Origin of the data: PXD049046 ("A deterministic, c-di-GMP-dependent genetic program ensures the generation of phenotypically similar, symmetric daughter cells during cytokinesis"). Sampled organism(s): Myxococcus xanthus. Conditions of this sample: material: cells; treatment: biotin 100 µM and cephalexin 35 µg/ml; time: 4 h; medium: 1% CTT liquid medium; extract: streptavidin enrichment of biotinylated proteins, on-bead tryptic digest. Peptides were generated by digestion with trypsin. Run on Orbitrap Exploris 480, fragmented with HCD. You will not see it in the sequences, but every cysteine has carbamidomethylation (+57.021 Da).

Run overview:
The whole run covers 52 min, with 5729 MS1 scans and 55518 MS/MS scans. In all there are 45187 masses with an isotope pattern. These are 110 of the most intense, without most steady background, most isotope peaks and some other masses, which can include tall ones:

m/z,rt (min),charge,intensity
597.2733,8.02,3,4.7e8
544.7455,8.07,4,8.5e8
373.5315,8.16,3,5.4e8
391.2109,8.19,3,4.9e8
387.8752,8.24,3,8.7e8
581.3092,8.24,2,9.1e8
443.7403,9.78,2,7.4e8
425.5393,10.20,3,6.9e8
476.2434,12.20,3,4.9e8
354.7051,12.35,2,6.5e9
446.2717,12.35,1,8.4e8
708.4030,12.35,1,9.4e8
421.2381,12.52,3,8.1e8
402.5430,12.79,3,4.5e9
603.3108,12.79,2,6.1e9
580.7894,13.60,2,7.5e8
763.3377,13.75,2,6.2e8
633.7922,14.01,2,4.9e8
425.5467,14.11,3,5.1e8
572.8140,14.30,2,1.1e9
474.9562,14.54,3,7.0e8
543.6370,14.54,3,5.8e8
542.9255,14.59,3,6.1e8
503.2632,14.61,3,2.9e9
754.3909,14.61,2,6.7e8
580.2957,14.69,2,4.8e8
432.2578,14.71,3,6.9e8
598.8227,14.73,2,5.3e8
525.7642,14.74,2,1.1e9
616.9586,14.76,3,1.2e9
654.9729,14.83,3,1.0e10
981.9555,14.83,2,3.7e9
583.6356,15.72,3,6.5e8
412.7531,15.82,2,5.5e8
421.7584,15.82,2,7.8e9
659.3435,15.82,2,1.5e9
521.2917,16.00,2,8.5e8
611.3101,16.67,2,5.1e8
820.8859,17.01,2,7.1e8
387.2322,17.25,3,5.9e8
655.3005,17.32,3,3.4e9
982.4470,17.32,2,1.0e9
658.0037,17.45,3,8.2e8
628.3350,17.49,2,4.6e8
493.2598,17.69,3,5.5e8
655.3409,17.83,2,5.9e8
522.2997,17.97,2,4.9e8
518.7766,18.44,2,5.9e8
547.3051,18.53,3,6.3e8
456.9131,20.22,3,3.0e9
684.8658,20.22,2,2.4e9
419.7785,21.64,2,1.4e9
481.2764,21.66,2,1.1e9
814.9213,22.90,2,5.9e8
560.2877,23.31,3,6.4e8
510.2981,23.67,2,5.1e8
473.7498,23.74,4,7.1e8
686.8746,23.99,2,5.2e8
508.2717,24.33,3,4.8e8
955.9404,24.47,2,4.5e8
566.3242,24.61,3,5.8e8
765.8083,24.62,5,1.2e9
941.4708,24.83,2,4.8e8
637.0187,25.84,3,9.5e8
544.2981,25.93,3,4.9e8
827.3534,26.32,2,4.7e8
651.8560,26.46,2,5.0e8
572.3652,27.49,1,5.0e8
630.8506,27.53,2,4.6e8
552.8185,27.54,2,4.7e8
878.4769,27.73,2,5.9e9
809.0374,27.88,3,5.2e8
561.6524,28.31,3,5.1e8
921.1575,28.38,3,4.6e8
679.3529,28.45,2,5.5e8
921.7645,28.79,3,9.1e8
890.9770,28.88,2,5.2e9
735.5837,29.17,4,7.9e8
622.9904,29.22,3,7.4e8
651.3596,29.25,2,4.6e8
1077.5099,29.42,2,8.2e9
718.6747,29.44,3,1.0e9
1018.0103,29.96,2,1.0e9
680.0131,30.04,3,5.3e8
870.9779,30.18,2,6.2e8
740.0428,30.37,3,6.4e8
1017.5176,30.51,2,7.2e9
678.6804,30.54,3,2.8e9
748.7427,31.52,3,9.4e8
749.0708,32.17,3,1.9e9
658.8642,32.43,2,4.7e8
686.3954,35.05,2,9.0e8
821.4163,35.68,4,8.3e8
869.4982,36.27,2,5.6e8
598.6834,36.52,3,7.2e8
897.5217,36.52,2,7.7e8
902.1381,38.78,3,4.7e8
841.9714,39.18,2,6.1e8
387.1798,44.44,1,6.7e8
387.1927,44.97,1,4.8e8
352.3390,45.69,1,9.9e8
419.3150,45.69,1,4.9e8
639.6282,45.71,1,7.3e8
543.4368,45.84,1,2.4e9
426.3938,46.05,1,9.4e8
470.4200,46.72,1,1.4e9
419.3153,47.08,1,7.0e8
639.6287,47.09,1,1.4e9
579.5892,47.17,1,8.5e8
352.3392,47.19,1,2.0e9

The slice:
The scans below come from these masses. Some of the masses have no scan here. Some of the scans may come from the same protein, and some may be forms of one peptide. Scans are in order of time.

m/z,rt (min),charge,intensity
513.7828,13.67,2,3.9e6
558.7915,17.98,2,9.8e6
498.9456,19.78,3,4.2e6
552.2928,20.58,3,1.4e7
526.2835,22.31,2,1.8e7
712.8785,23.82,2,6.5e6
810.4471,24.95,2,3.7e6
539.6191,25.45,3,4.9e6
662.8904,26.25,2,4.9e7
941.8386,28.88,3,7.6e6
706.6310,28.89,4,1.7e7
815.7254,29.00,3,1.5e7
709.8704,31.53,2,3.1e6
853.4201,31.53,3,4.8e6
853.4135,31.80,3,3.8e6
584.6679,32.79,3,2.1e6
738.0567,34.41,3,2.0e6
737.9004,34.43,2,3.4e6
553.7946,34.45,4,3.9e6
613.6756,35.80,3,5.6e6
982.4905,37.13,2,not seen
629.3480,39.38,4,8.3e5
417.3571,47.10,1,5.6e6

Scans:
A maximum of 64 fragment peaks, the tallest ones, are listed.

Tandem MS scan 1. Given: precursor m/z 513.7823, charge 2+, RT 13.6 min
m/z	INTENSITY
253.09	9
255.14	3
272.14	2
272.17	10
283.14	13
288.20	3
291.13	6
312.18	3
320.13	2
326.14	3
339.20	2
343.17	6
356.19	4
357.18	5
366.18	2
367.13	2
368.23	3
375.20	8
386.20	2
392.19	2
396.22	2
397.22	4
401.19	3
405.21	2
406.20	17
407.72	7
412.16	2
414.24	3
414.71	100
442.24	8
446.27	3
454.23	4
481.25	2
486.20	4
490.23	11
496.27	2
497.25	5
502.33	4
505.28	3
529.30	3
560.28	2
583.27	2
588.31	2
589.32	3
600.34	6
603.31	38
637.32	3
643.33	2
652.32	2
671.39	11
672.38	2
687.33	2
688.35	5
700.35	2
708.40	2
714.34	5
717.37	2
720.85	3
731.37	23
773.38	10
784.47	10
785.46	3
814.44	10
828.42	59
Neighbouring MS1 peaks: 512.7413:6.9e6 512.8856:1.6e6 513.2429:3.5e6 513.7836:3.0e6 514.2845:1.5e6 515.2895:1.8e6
Peptide matches:
  VVPQIDEAR (prob. 99%)
Protein: DUF883 domain-containing protein (BHS09_13105, A0AAE6FYT9)
Labelled peaks: y7++ (414.71), y7 (828.42), y5 (603.31), y6 (731.37), y7-NH3++ (406.20), y4 (490.23), y3 (375.20), y6-NH3 (714.34), PQID internal (454.23), PQIDE internal (583.27), PQI internal (339.20)

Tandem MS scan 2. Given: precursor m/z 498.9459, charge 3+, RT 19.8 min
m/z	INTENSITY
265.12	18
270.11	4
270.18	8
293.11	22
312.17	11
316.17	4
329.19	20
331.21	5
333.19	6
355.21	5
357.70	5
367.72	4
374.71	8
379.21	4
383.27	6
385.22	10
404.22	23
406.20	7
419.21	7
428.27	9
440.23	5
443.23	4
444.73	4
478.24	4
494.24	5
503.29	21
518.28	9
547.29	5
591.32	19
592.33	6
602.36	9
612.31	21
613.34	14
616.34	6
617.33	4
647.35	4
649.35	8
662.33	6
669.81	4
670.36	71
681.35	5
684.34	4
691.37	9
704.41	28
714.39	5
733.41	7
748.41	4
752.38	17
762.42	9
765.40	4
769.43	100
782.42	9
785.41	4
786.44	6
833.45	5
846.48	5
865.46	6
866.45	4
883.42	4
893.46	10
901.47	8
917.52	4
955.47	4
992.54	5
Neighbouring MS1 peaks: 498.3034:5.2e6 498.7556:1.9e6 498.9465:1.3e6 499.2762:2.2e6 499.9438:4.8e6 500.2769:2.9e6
Peptide matches:
  LAQQHALMVVATGR (prob. 99%)
Protein: Monooxygenase subunit (MXAN_3122, Q1D7P8)
Labelled peaks: y4 (404.22), y5 (503.29), b8 (893.46), y6 (602.36), b7 (762.42), y13++ (691.37), b6 (649.35), y7 (733.41), y3 (333.19), y8 (846.48), b9 (992.54), y12-NH3++ (647.35), y9 (917.52), y3-NH3 (316.17)
Likely co-fragmented peptide: LIVGLGNPGR (2+, m/z 498.30): y3 (329.19), b4 (383.27), y4 (443.23), y6 (613.34), y7 (670.36), y8 (769.43)

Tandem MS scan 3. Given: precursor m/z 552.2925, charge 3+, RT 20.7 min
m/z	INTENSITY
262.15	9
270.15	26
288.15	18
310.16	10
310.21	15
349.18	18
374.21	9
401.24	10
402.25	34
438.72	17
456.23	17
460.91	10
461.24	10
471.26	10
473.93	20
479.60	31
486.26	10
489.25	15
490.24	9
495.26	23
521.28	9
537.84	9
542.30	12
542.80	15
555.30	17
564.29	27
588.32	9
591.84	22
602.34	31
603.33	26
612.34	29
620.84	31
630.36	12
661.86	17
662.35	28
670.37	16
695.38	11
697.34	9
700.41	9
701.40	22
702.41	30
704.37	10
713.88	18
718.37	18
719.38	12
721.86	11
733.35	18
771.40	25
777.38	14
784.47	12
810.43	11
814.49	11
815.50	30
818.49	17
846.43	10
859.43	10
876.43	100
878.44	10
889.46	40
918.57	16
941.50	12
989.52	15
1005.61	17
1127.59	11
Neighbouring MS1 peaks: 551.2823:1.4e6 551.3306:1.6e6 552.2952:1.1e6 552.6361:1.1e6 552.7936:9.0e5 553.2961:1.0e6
Peptide matches: no peptide assigned

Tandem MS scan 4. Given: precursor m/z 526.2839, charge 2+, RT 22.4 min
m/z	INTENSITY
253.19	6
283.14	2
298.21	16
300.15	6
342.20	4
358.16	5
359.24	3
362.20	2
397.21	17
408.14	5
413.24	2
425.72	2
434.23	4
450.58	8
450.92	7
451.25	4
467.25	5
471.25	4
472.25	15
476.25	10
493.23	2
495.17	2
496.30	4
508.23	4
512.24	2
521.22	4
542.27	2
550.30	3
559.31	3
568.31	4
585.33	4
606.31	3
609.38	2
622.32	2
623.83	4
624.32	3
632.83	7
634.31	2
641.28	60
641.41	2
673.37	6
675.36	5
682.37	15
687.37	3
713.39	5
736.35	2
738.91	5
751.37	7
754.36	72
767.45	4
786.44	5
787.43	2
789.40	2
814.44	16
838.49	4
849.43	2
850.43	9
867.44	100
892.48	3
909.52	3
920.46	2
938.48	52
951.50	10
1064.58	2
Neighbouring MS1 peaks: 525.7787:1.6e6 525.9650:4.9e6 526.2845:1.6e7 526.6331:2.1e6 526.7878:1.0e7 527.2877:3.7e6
Peptide matches:
  LALLDEYSK (prob. 85%)
  something unlisted (prob. 15%)
Protein: Transcriptional regulator, LuxR family (MXAN_2230, Q1DA72)
Labelled peaks: y7 (867.44), y6 (754.36), y5 (641.28), y8 (938.48), y3 (397.21), b3 (298.21), LDE internal (358.16), DEY internal (408.14), LDEY internal (521.22), y7++ (434.23), LLDE internal (471.25), LLD internal (342.20), DEYS internal (495.17), y7-H2O (849.43), y6-H2O (736.35), ALLD internal (413.24)
Likely co-fragmented peptide: VLVEALHTQIPEAR (3+, m/z 525.97): y4 (472.25), y5 (585.33), y6 (713.39), y7 (814.44), y8 (951.50), y9 (1064.58)

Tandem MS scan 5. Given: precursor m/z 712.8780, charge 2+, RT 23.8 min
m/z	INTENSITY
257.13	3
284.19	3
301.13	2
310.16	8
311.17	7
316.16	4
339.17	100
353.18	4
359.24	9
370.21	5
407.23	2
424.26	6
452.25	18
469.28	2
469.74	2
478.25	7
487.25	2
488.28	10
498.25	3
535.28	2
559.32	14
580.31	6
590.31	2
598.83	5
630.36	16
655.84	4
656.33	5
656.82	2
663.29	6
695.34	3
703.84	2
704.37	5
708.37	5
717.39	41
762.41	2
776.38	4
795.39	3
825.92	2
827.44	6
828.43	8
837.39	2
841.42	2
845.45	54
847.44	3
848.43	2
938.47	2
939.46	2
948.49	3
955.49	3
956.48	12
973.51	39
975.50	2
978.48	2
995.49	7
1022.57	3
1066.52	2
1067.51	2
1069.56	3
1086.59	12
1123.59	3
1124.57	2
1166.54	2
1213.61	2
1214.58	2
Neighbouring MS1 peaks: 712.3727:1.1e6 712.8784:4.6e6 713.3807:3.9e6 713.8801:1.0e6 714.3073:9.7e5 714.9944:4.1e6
Peptide matches: no confident match

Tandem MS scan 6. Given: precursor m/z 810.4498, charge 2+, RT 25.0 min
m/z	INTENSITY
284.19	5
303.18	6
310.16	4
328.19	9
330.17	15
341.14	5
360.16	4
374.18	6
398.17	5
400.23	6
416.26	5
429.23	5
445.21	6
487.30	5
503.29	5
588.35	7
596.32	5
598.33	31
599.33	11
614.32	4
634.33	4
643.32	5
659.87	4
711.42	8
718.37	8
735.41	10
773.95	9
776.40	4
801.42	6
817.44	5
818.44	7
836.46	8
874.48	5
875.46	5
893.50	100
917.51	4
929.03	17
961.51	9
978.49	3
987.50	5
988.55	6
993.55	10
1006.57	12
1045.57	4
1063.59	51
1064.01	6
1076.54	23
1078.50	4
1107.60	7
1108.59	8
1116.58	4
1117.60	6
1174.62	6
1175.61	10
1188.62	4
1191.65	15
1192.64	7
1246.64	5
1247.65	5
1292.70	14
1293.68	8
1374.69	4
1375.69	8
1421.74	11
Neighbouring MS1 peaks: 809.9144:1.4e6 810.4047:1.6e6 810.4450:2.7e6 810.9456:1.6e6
Peptide matches:
  VVETQGLGTFTALQR (prob. 90%)
Protein: S9 family peptidase (HNV28_32565, A0A7Y4IPD9)
Labelled peaks: y8 (893.50), y10 (1063.59), VET internal (330.17), y11 (1191.65), y12 (1292.70), y9 (1006.57), y13 (1421.74), y6 (735.41), b3 (328.19), y7 (836.46), y5 (588.35), y7-H2O (818.44), y9-H2O (988.55), y2 (303.18), y11-NH3 (1174.62), y8-H2O (875.46), y3 (416.26), y4 (487.30), y11++ (596.32), b4 (429.23), b6 (614.32), y10-H2O (1045.57)

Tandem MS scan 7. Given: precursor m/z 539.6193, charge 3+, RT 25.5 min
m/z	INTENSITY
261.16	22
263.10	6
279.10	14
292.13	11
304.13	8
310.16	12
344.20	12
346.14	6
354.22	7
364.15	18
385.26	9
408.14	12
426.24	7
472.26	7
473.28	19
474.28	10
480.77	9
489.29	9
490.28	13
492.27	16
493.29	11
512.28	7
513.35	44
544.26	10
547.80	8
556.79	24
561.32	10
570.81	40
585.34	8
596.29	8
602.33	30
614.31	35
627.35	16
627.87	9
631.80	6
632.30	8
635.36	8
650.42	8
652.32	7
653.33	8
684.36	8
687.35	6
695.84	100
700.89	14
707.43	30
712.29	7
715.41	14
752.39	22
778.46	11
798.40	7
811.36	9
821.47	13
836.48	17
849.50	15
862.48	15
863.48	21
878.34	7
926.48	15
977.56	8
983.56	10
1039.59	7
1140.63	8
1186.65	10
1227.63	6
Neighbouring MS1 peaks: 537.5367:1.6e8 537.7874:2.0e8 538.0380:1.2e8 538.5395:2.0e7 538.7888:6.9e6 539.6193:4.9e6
Peptide matches:
  TDFLYQAAHLNKPV (prob. 99%)
Protein: Transcriptional regulator, LuxR family (MXAN_2230, Q1DA72)
Labelled peaks: y10++ (570.81), y6 (707.43), b3 (364.15), y11++ (627.35), y8 (849.50), y12++ (700.89), HLNK internal (493.29), y7 (778.46), y9-NH3++ (480.77), y9++ (489.29), y9 (977.56), y10 (1140.63), y6++ (354.22), b3-H2O (346.14)

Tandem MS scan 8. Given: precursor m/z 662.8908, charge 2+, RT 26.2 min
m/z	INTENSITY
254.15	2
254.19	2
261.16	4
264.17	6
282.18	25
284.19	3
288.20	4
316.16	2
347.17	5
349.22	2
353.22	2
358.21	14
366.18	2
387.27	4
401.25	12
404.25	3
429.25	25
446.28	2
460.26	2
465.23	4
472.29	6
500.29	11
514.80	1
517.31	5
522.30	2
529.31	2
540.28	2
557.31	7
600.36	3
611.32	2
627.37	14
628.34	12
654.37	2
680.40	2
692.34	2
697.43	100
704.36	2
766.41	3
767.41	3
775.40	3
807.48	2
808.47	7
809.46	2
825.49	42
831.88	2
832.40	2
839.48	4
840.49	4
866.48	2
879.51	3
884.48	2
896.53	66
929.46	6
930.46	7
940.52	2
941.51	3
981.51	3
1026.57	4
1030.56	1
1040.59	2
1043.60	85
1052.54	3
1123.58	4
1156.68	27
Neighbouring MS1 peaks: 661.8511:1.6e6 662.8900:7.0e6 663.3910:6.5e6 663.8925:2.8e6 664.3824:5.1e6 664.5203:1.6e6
Peptide matches:
  APIFAQPNVVLR (prob. 99%)
Protein: Transcriptional regulator, LuxR family (MXAN_2230, Q1DA72)
Labelled peaks: y6 (697.43), y9 (1043.60), y8 (896.53), y7 (825.49), y10 (1156.68), b3 (282.18), b4 (429.25), PIF internal (358.21), y11++ (627.37), a4 (401.25), b6 (628.34), b5 (500.29), PIFAQ internal (557.31), y7-NH3 (808.47), a5 (472.29), b3-H2O (264.17), FAQ internal (347.17), y9-NH3 (1026.57), y2 (288.20), IF internal (261.16), y3 (387.27), y8-NH3 (879.51), a3 (254.19), p-NH3++ (654.37), y6-NH3 (680.40), y6++ (349.22), y9++ (522.30), IFAQ internal (460.26), b6-NH3 (611.32)

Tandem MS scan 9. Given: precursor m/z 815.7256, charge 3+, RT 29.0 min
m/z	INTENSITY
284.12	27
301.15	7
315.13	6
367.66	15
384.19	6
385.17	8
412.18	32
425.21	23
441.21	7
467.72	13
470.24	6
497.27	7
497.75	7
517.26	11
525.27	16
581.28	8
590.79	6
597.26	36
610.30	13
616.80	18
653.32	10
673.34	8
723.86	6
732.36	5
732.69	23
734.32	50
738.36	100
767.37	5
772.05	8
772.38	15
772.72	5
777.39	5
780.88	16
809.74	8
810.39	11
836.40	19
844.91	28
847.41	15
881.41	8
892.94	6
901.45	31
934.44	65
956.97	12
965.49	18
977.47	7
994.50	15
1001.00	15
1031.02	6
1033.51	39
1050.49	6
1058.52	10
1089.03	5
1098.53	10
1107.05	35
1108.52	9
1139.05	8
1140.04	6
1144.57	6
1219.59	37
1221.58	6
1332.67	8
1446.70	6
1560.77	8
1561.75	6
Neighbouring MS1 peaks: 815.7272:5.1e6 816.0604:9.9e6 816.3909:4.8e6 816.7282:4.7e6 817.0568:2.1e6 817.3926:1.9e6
Peptide matches:
  MTPDAQLQNNLWVSLHGDSYR (prob. 99%)
Protein: Transcriptional regulator, LuxR family (MXAN_2230, Q1DA72)
Labelled peaks: y19+++ (738.36), y8 (934.44), y6 (734.32), y9 (1033.51), y10 (1219.59), y5 (597.26), y19++ (1107.05), PDAQ internal (412.18), y15++ (901.45), y14++ (844.91), PDA internal (284.12), y3 (425.21), y14-NH3++ (836.40), y16++ (965.49), y13++ (780.88), PDAQL internal (525.27), y17++ (1001.00), y7 (847.41), y6++ (367.66), y13-NH3++ (772.38), y8++ (467.72), y10++ (610.30), y16-NH3++ (956.97), y9++ (517.26), PDAQLQ internal (653.32), y18++ (1058.52), y19-NH3++ (1098.53), y20+++ (772.05), TPDA internal (385.17), y13 (1560.77), y11 (1332.67), y15-NH3++ (892.94), y12 (1446.70), LQNN internal (470.24), y12++ (723.86), DAQ internal (315.13)

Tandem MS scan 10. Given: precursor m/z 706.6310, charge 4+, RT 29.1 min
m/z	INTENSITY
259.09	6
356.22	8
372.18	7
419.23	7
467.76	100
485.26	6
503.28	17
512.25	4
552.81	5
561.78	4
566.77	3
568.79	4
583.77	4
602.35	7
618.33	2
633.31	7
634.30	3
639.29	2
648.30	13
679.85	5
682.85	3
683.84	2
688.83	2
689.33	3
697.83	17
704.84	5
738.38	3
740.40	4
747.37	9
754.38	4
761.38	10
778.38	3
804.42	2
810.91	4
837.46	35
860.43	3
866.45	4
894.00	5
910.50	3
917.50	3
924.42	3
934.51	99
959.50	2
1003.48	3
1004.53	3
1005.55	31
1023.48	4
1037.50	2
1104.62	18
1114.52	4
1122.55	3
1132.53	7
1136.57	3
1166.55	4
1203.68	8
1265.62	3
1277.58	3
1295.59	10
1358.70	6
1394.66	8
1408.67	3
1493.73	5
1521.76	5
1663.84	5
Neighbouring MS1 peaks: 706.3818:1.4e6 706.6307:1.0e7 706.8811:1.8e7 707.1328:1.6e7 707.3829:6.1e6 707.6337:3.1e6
Peptide matches:
  LLEELYSRPDAAYVVVAPPSHEVLR (prob. 99%)
Protein: Transcriptional regulator, LuxR family (MXAN_2230, Q1DA72)
Labelled peaks: y8++ (467.76), y8 (934.51), y7 (837.46), y9 (1005.55), y10 (1104.62), y9++ (503.28), b13++ (761.38), y11 (1203.68), b3 (356.22), y11++ (602.35), y7++ (419.23), LEE internal (372.18), b12 (1358.70), b4 (485.26), EE internal (259.09), b12++ (679.85), b13 (1521.76), y10++ (552.81), b14++ (810.91), y6 (740.40), y23+++ (866.45), y17++ (910.50)

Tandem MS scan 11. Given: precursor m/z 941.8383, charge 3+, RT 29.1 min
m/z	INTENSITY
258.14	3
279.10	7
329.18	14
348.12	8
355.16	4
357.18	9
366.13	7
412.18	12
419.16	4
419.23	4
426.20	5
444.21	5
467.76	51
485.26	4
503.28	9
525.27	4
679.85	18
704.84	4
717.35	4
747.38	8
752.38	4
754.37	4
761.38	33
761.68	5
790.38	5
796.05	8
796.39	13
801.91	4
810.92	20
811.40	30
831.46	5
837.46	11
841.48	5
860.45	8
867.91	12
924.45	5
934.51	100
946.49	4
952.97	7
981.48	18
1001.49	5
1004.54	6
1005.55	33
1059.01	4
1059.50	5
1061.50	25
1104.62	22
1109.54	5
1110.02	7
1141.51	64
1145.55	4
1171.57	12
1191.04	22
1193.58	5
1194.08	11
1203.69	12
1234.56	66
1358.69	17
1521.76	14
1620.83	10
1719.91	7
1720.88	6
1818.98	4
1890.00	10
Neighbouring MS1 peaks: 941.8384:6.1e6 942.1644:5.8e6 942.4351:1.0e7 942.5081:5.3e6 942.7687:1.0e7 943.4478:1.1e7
Same neutral mass as scan 10, in a different charge state and at about the same time. Shared peaks include scan 10's y7, y7++, y8, y8++, y9, y9++, y10 and y11.
Peptide matches:
  LLEELYSRPDAAYVVVAPPSHEVLR (prob. 90%)
Protein: Transcriptional regulator, LuxR family (MXAN_2230, Q1DA72)
Labelled peaks: y8 (934.51), y8++ (467.76), y9 (1005.55), b13++ (761.38), y10 (1104.62), b14++ (810.92), b12++ (679.85), b12 (1358.69), b13 (1521.76), y11 (1203.69), y7 (837.46), b14 (1620.83), b17 (1890.00), y9++ (503.28), b15++ (860.45), b8 (1004.54), b13-H2O++ (752.38), b14-H2O++ (801.91), b16 (1818.98), b4 (485.26), y7++ (419.23), PDAA internal (355.16)
Likely co-fragmented peptide: DAGISVCCGGIIGMGESVDDRCNLLR (3+, m/z 942.10): b4 (357.18), b5 (444.21), y6 (831.46), y7 (946.49)

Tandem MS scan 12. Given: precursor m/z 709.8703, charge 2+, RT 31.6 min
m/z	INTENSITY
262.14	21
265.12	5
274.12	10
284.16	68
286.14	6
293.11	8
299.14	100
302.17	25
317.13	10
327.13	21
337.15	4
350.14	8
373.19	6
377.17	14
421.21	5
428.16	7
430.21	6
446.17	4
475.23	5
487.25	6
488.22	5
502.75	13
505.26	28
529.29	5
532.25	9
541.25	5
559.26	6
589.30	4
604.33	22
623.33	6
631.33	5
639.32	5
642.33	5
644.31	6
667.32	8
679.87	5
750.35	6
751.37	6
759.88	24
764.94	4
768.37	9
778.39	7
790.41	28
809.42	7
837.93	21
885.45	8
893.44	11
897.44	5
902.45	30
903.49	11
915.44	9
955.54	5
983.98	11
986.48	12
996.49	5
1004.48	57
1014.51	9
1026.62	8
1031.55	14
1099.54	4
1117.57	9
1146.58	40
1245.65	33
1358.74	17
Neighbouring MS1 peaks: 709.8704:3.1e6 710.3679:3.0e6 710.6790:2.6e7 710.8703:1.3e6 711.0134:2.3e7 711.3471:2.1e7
Peptide matches:
  STILPEFVGHTFA (prob. 99%)
Protein: Small ribosomal subunit protein uS19 (rpsS, Q1D771)
Labelled peaks: b3-H2O (284.16), y9 (1004.48), b3 (302.17), y9++ (502.75), y9-H2O (986.48), y10 (1117.57), y5 (532.25), PEFVGH internal (667.32), y7 (778.39), LPEF internal (487.25), y4 (475.23), y6 (631.33)

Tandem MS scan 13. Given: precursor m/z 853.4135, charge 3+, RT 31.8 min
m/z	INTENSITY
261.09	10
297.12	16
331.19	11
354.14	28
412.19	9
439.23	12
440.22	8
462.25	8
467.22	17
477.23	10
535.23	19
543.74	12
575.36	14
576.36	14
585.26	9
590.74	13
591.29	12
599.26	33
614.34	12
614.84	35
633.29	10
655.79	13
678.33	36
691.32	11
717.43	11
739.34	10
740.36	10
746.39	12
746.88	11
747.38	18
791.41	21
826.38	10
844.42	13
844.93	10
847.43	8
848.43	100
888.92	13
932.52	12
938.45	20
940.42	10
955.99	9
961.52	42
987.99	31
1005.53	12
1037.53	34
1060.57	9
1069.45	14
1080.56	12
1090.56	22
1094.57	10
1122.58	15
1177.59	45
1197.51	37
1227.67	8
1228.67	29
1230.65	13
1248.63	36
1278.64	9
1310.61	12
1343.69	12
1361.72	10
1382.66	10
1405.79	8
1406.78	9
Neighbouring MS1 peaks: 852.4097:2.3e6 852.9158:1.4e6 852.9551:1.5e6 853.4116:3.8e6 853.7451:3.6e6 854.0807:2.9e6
Peptide matches:
  GMLHNWSNEQIASELGLSEDTVK (prob. 99%)
Protein: Transcriptional regulator, LuxR family (MXAN_2230, Q1DA72)
Labelled peaks: y8 (848.43), y11 (1177.59), y9 (961.52), b10 (1197.51), y12 (1248.63), y6 (678.33), b10++ (599.26), y10 (1090.56), y7 (791.41), b9++ (535.23), b9 (1069.45), b11++ (655.79), b10-NH3++ (590.74), b11 (1310.61), y5 (591.29), y13-H2O (1343.69), b12++ (691.32), y13 (1361.72), b7 (826.38), y4 (462.25)

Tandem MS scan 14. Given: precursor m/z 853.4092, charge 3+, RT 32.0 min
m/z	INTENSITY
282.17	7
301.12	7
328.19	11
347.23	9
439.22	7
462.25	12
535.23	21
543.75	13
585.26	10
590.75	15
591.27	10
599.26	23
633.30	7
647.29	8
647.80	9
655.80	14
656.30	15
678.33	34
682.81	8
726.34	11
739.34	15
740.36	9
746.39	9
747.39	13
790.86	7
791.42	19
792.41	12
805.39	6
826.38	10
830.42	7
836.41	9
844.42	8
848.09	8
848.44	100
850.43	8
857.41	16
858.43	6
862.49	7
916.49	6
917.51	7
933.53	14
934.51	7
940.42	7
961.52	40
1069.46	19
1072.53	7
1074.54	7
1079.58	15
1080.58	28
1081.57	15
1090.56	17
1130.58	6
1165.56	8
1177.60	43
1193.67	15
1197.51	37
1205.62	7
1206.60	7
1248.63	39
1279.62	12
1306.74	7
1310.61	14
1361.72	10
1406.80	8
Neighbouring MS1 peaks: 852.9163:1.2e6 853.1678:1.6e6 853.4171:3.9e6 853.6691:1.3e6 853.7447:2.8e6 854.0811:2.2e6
The same precursor as scan 13 and at about the same time. Shared peaks include that scan's y6, y7, y8, y9, y10, y11, y12 and y13.
Peptide matches:
  GMLHNWSNEQIASELGLSEDTVK (prob. 99%)
Protein: Transcriptional regulator, LuxR family (MXAN_2230, Q1DA72)
Labelled peaks: y8 (848.44), y11 (1177.60), y9 (961.52), y12 (1248.63), b10 (1197.51), y6 (678.33), b10++ (599.26), b9++ (535.23), y7 (791.42), b9 (1069.46), y10 (1090.56), b11++ isotope (656.30), b10-NH3++ (590.75), b6 (739.34), b11 (1310.61), b11++ (655.80), p++ (1279.62), y4 (462.25), b13-NH3++ (726.34), b7 (826.38), y13 (1361.72), y3 (347.23), b11-NH3++ isotope (647.80), b11-NH3++ (647.29), b12-NH3++ (682.81), b4 (439.22), b14-NH3++ (790.86), b8 (940.42), y8-H2O (830.42), y16-NH3++ (858.43)

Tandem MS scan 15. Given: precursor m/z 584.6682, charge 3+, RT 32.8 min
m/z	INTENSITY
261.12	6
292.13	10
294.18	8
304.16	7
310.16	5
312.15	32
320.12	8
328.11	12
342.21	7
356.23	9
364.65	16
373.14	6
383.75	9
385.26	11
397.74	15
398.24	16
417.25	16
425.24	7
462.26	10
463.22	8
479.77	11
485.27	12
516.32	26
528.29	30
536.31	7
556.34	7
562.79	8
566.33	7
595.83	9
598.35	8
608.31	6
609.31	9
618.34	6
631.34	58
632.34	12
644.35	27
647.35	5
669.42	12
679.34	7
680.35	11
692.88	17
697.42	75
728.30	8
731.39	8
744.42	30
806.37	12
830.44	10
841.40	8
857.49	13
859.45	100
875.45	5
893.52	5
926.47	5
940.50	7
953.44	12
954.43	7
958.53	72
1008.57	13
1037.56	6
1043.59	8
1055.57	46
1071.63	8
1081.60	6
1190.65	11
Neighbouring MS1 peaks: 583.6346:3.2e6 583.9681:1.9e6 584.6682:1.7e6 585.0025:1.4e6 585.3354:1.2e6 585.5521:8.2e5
Peptide matches:
  GGKLEVLPVDLDVLER (prob. 99%)
Protein: Monooxygenase subunit (MXAN_3122, Q1D7P8)
Labelled peaks: y7 (859.45), b7 (697.42), y8 (958.53), y5 (631.34), y9 (1055.57), PVD internal (312.15), y6 (744.42), y9++ (528.29), y4 (516.32), y3 (417.25), b8++ (397.74), b10 (1008.57), b5 (485.27), b4 (356.23), LPVD internal (425.24), y2 (304.16), b6-H2O (566.33), y8-H2O (940.50), y9-H2O (1037.56)

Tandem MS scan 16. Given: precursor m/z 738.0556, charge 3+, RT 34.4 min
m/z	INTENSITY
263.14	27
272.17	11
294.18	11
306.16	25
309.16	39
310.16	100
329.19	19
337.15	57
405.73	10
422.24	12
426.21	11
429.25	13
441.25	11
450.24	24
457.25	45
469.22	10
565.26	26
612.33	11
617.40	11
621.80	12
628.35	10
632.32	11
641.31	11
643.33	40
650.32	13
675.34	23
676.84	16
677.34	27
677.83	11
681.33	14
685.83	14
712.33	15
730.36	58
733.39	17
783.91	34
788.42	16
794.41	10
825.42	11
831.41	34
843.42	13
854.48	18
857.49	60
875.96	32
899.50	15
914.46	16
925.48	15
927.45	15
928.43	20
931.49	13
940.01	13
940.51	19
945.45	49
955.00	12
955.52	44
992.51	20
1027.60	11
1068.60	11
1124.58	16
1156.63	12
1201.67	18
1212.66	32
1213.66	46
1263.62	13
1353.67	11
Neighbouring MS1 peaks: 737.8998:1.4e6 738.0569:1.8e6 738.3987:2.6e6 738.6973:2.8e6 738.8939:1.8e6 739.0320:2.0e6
Peptide matches:
  WFKPSDLHSSGIPLVLMER (prob. 90%)
Protein: Transcriptional regulator, LuxR family (MXAN_2230, Q1DA72)
Labelled peaks: y7 (857.49), y14++ (783.91), y16++ (875.96), a2 (306.16), y17++ isotope (940.51), y11 (1201.67), y17++ (940.01), y7++ (429.25), y17-NH3++ (931.49), b17++ (955.00), b11++ (621.80), y9 (1027.60)
Likely co-fragmented peptide: PKEPGALDFIAKNTSWGAGPR (3+, m/z 738.06): y2 (272.17), y3 (329.19), y5 (457.25), y6 (643.33), y7 (730.36), y8 (831.41), y9 (945.45)

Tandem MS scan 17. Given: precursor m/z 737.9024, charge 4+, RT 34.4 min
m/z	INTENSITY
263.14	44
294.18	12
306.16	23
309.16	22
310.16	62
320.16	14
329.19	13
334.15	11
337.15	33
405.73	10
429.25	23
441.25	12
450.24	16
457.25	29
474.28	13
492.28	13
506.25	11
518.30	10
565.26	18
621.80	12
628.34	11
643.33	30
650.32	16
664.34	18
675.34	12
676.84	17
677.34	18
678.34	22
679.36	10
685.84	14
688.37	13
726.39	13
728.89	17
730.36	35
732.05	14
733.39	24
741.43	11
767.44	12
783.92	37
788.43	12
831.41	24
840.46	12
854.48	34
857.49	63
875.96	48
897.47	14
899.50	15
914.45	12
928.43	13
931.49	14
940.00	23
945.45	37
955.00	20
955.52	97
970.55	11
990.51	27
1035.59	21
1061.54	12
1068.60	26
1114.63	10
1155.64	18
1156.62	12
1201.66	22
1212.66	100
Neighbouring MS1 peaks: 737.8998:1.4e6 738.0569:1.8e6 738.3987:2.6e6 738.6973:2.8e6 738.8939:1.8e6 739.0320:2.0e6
Peptide matches:
  AAT[-18.0106]LLERWFKPSDLHSSGIPLVLMER (prob. 25%)
  AATLLE[-18.0106]RWFKPSDLHSSGIPLVLMER (prob. 10%)
  something unlisted (prob. 65%)
Protein: Transcriptional regulator, LuxR family (MXAN_2230, Q1DA72), if the peptide is right
Labelled peaks, assuming the first: y7 (857.49), y16++ (875.96), y14++ (783.92), y7++ (429.25), y17++ (940.00), y11 (1201.66), y17-NH3++ (931.49), y7-NH3 (840.46), y10 (1114.63)

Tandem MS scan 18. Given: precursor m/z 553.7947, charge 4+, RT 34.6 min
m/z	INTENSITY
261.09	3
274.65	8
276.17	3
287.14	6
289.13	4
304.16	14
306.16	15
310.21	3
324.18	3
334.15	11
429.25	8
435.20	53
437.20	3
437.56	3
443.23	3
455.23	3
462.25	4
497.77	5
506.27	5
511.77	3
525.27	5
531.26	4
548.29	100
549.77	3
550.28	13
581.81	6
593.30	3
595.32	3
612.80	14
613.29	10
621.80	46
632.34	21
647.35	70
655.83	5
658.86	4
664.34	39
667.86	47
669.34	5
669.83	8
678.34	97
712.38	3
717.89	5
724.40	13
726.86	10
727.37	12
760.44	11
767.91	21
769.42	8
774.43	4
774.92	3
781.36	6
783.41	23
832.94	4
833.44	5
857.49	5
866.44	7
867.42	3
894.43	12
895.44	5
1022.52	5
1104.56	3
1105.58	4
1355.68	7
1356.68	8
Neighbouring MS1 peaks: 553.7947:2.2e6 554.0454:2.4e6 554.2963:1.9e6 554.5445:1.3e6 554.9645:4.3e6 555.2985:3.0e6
Same neutral mass as scan 16, in a different charge state and at about the same time. Shared peaks include scan 16's b11++, y7 and y7++.
Peptide matches:
  WFKPSDLHSSGIPLVLMER (prob. 99%)
Protein: Transcriptional regulator, LuxR family (MXAN_2230, Q1DA72)
Labelled peaks: y4 (548.29), b12++ (678.34), y5 (647.35), y3 (435.20), b11++ (621.80), b14++ (783.41), a2 (306.16), y2 (304.16), b11-H2O++ (612.80), y6 (760.44), b2 (334.15), b11-NH3++ (613.29), b13++ (726.86), y7++ (429.25), y4++ (274.65), b12 isotope (1356.68), b12-NH3++ (669.83), b12 (1355.68), y2-NH3 (287.14), b12-H2O++ (669.34), y13-NH3++ (717.89), y7 (857.49), b15++ isotope (833.44), y4-NH3 (531.26), b3 (462.25), b15++ (832.94), ME internal (261.09), PLV internal (310.21), y14-H2O++ (774.92), b9++ (549.77), y5++ (324.18), FK internal (276.17)

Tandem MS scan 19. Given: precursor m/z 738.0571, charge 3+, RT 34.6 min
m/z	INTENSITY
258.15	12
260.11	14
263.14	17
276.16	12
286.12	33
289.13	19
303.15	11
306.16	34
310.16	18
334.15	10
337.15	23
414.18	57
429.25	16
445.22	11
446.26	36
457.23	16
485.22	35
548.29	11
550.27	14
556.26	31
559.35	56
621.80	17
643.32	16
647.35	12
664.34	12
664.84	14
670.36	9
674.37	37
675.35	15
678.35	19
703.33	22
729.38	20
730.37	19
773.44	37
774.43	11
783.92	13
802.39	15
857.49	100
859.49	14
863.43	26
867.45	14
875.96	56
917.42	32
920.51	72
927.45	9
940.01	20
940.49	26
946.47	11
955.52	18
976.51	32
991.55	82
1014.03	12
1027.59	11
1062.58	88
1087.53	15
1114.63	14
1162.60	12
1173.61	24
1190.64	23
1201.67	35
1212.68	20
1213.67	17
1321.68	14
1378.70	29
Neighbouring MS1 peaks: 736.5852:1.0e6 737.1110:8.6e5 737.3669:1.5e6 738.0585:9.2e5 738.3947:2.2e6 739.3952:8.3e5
The same neutral mass as scan 18, in a different charge state and at about the same time. The peaks in common include that scan's b2, b11++, b12++, y4, y5, y7 and y7++.
Peptide matches:
  WFKPSDLHSSGIPLVLMER (prob. 99%)
Protein: Transcriptional regulator, LuxR family (MXAN_2230, Q1DA72)
Labelled peaks: y7 (857.49), y16++ (875.96), y11 (1201.67), a2 (306.16), y17++ (940.01), b12++ (678.35), b11++ (621.80), y7++ (429.25), y16-NH3++ (867.45), y12-NH3 (1321.68), y10 (1114.63), y14++ (783.92), SGI internal (258.15), y5 (647.35), y9 (1027.59), b17-NH3++ (946.47), b3-NH3 (445.22), y4 (548.29), b2 (334.15)

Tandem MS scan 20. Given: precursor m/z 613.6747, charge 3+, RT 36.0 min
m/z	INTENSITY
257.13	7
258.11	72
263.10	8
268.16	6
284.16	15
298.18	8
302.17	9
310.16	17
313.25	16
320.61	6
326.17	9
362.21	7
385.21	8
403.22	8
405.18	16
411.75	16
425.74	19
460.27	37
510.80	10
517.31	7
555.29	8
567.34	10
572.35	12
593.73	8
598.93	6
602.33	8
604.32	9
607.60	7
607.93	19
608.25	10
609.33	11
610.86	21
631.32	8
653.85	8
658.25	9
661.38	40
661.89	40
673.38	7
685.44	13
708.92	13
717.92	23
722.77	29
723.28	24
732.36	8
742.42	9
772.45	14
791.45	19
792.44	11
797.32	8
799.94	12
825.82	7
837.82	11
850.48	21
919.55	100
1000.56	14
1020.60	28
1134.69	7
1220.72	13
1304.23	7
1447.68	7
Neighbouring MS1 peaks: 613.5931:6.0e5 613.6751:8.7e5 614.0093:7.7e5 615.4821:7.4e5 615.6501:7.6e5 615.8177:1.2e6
Peptide matches:
  DAAFLTSLTPHLLNAVR (prob. 99%)
Protein: Transcriptional regulator, LuxR family (MXAN_2230, Q1DA72)
Labelled peaks: y8 (919.55), b3 (258.11), y12++ isotope (661.89), y12++ (661.38), y8++ (460.27), y9 (1020.60), y13++ (717.92), y11++ (610.86), y14++ (791.45), b4 (405.18), y7++ (411.75), LTS-H2O internal (284.16), y11 (1220.72), y13-H2O++ (708.92), y6 (685.44), y5 (572.35), y9++ (510.80), y10++ (567.34), LTS internal (302.17), TSLT internal (403.22), FLT internal (362.21)

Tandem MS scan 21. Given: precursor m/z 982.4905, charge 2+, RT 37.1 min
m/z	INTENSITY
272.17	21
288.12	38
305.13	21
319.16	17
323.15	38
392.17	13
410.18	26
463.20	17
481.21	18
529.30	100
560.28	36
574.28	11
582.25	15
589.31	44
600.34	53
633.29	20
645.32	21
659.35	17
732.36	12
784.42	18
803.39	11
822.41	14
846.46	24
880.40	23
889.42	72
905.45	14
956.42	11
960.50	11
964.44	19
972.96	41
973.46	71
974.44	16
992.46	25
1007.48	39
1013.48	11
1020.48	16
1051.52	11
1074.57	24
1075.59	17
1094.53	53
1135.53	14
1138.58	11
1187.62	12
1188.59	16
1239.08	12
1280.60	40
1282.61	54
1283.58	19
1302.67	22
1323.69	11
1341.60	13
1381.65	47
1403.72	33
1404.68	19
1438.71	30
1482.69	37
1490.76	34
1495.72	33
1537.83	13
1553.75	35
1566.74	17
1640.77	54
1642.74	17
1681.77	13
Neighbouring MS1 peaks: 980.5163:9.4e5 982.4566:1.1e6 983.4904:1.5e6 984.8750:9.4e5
Peptide matches:
  SEAWSTDLDLFVAPIDGK (prob. 90%)
Protein: S9 family peptidase (HNV28_32565, A0A7Y4IPD9)
Labelled peaks: y5 (529.30), p-H2O++ (973.46), y6 (600.34), b3 (288.12), y14 (1490.76), y13 (1403.72), y10 (1074.57), y8 (846.46), y12 (1302.67), y3 (319.16)
Likely co-fragmented peptide: NAHSATTWSGQYVGGAEAR (2+, m/z 981.96): b4 (410.18), b5 (481.21), b6 (582.25), y7 (659.35), y10 (1007.48), y13 (1381.65), y14 (1482.69)

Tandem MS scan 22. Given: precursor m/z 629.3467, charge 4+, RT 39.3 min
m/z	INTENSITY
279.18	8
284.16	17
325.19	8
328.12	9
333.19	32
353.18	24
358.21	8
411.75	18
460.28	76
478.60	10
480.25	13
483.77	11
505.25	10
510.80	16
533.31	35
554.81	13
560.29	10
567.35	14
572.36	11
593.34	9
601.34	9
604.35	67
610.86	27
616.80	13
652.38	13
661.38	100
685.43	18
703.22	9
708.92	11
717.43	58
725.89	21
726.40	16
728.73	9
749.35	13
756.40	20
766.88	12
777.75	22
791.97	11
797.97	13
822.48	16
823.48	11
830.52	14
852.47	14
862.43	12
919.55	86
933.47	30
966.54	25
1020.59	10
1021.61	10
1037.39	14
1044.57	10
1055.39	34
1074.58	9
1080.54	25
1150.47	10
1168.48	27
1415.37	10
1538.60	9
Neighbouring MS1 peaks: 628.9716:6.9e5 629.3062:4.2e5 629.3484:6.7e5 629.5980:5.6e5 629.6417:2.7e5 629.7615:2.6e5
Compared with scan 20, this peptide measures about 675.36 Da heavier. Recurring here: scan 20's y7++, y8, y8++, y9, y9++, y10++, y11++ and y12++. Shifted by that mass: that scan's b3 to 933.47 (b9 here), b4 to 1080.54 (b10 here).
Peptide matches:
  LAFSEKDAAFLTSLTPHLLNAVR (prob. 99%)
Protein: Transcriptional regulator, LuxR family (MXAN_2230, Q1DA72)
Labelled peaks: y12++ (661.38), y8 (919.55), y8++ (460.28), b9 (933.47), y11++ (610.86), b10 (1080.54), y6 (685.43), y7++ (411.75), y9++ (510.80), y7 (822.48), y10++ (567.35), y12-H2O++ (652.38), b8 (862.43), y5 (572.36), y13-H2O++ (708.92), y9 (1020.59)
Likely co-fragmented peptide: GPPTPDDMDELLATVWK (3+, m/z 628.97): y2 (333.19), b4 (353.18), y4 (533.31), y5 (604.35), y6 (717.43), b10 (1055.39), y9 (1074.58), b11 (1168.48)

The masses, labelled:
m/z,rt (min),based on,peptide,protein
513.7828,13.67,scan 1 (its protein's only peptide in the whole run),VVPQIDEAR,DUF883 domain-containing protein (A0AAE6FYT9) (rests on one peptide)
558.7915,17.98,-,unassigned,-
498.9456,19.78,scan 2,LAQQHALMVVATGR,Monooxygenase subunit (Q1D7P8)
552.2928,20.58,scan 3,unassigned,-
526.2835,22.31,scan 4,LALLDEYSK,"Transcriptional regulator, LuxR family (Q1DA72)"
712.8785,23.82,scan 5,unassigned,-
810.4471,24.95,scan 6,VVETQGLGTFTALQR,S9 family peptidase (A0A7Y4IPD9)
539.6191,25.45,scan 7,TDFLYQAAHLNKPV,"Transcriptional regulator, LuxR family (Q1DA72)"
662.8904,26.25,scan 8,APIFAQPNVVLR,"Transcriptional regulator, LuxR family (Q1DA72)"
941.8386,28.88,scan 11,LLEELYSRPDAAYVVVAPPSHEVLR,"Transcriptional regulator, LuxR family (Q1DA72)"
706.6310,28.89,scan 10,LLEELYSRPDAAYVVVAPPSHEVLR,"Transcriptional regulator, LuxR family (Q1DA72)"
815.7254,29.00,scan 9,MTPDAQLQNNLWVSLHGDSYR,"Transcriptional regulator, LuxR family (Q1DA72)"
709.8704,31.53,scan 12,STILPEFVGHTFA,rpsS
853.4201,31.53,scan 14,GMLHNWSNEQIASELGLSEDTVK,"Transcriptional regulator, LuxR family (Q1DA72)"
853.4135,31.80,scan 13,GMLHNWSNEQIASELGLSEDTVK,"Transcriptional regulator, LuxR family (Q1DA72)"
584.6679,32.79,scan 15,GGKLEVLPVDLDVLER,Monooxygenase subunit (Q1D7P8)
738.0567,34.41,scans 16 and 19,WFKPSDLHSSGIPLVLMER,"Transcriptional regulator, LuxR family (Q1DA72)"
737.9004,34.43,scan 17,AAT[-18.0106]LLERWFKPSDLHSSGIPLVLMER (only a guess),"Transcriptional regulator, LuxR family (Q1DA72), if the peptide is right"
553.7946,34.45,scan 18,WFKPSDLHSSGIPLVLMER,"Transcriptional regulator, LuxR family (Q1DA72)"
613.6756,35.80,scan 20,DAAFLTSLTPHLLNAVR,"Transcriptional regulator, LuxR family (Q1DA72)"
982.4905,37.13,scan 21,SEAWSTDLDLFVAPIDGK,S9 family peptidase (A0A7Y4IPD9)
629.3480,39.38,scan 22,LAFSEKDAAFLTSLTPHLLNAVR,"Transcriptional regulator, LuxR family (Q1DA72)"
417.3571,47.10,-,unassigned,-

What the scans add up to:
- Scans 2 and 15: 2 peptides of Monooxygenase subunit (MXAN_3122, Q1D7P8). These scans cover residues 116-145 of its 440 residues.
- Scans 4, 7, 8, 9, 10, 11, 13, 14, 16, 18, 19, 20 and 22: 9 peptides of Transcriptional regulator, LuxR family (MXAN_2230, Q1DA72). These scans cover residues 77-85, 94-105, 157-179, 193-217, 228-246, 253-273, 320-342 and 358-371 of its 371 residues. Scan 17 may belong here too.
- Scans 6 and 21: 2 peptides of S9 family peptidase (HNV28_32565, A0A7Y4IPD9). These scans cover residues 244-261 and 624-638 of its 678 residues.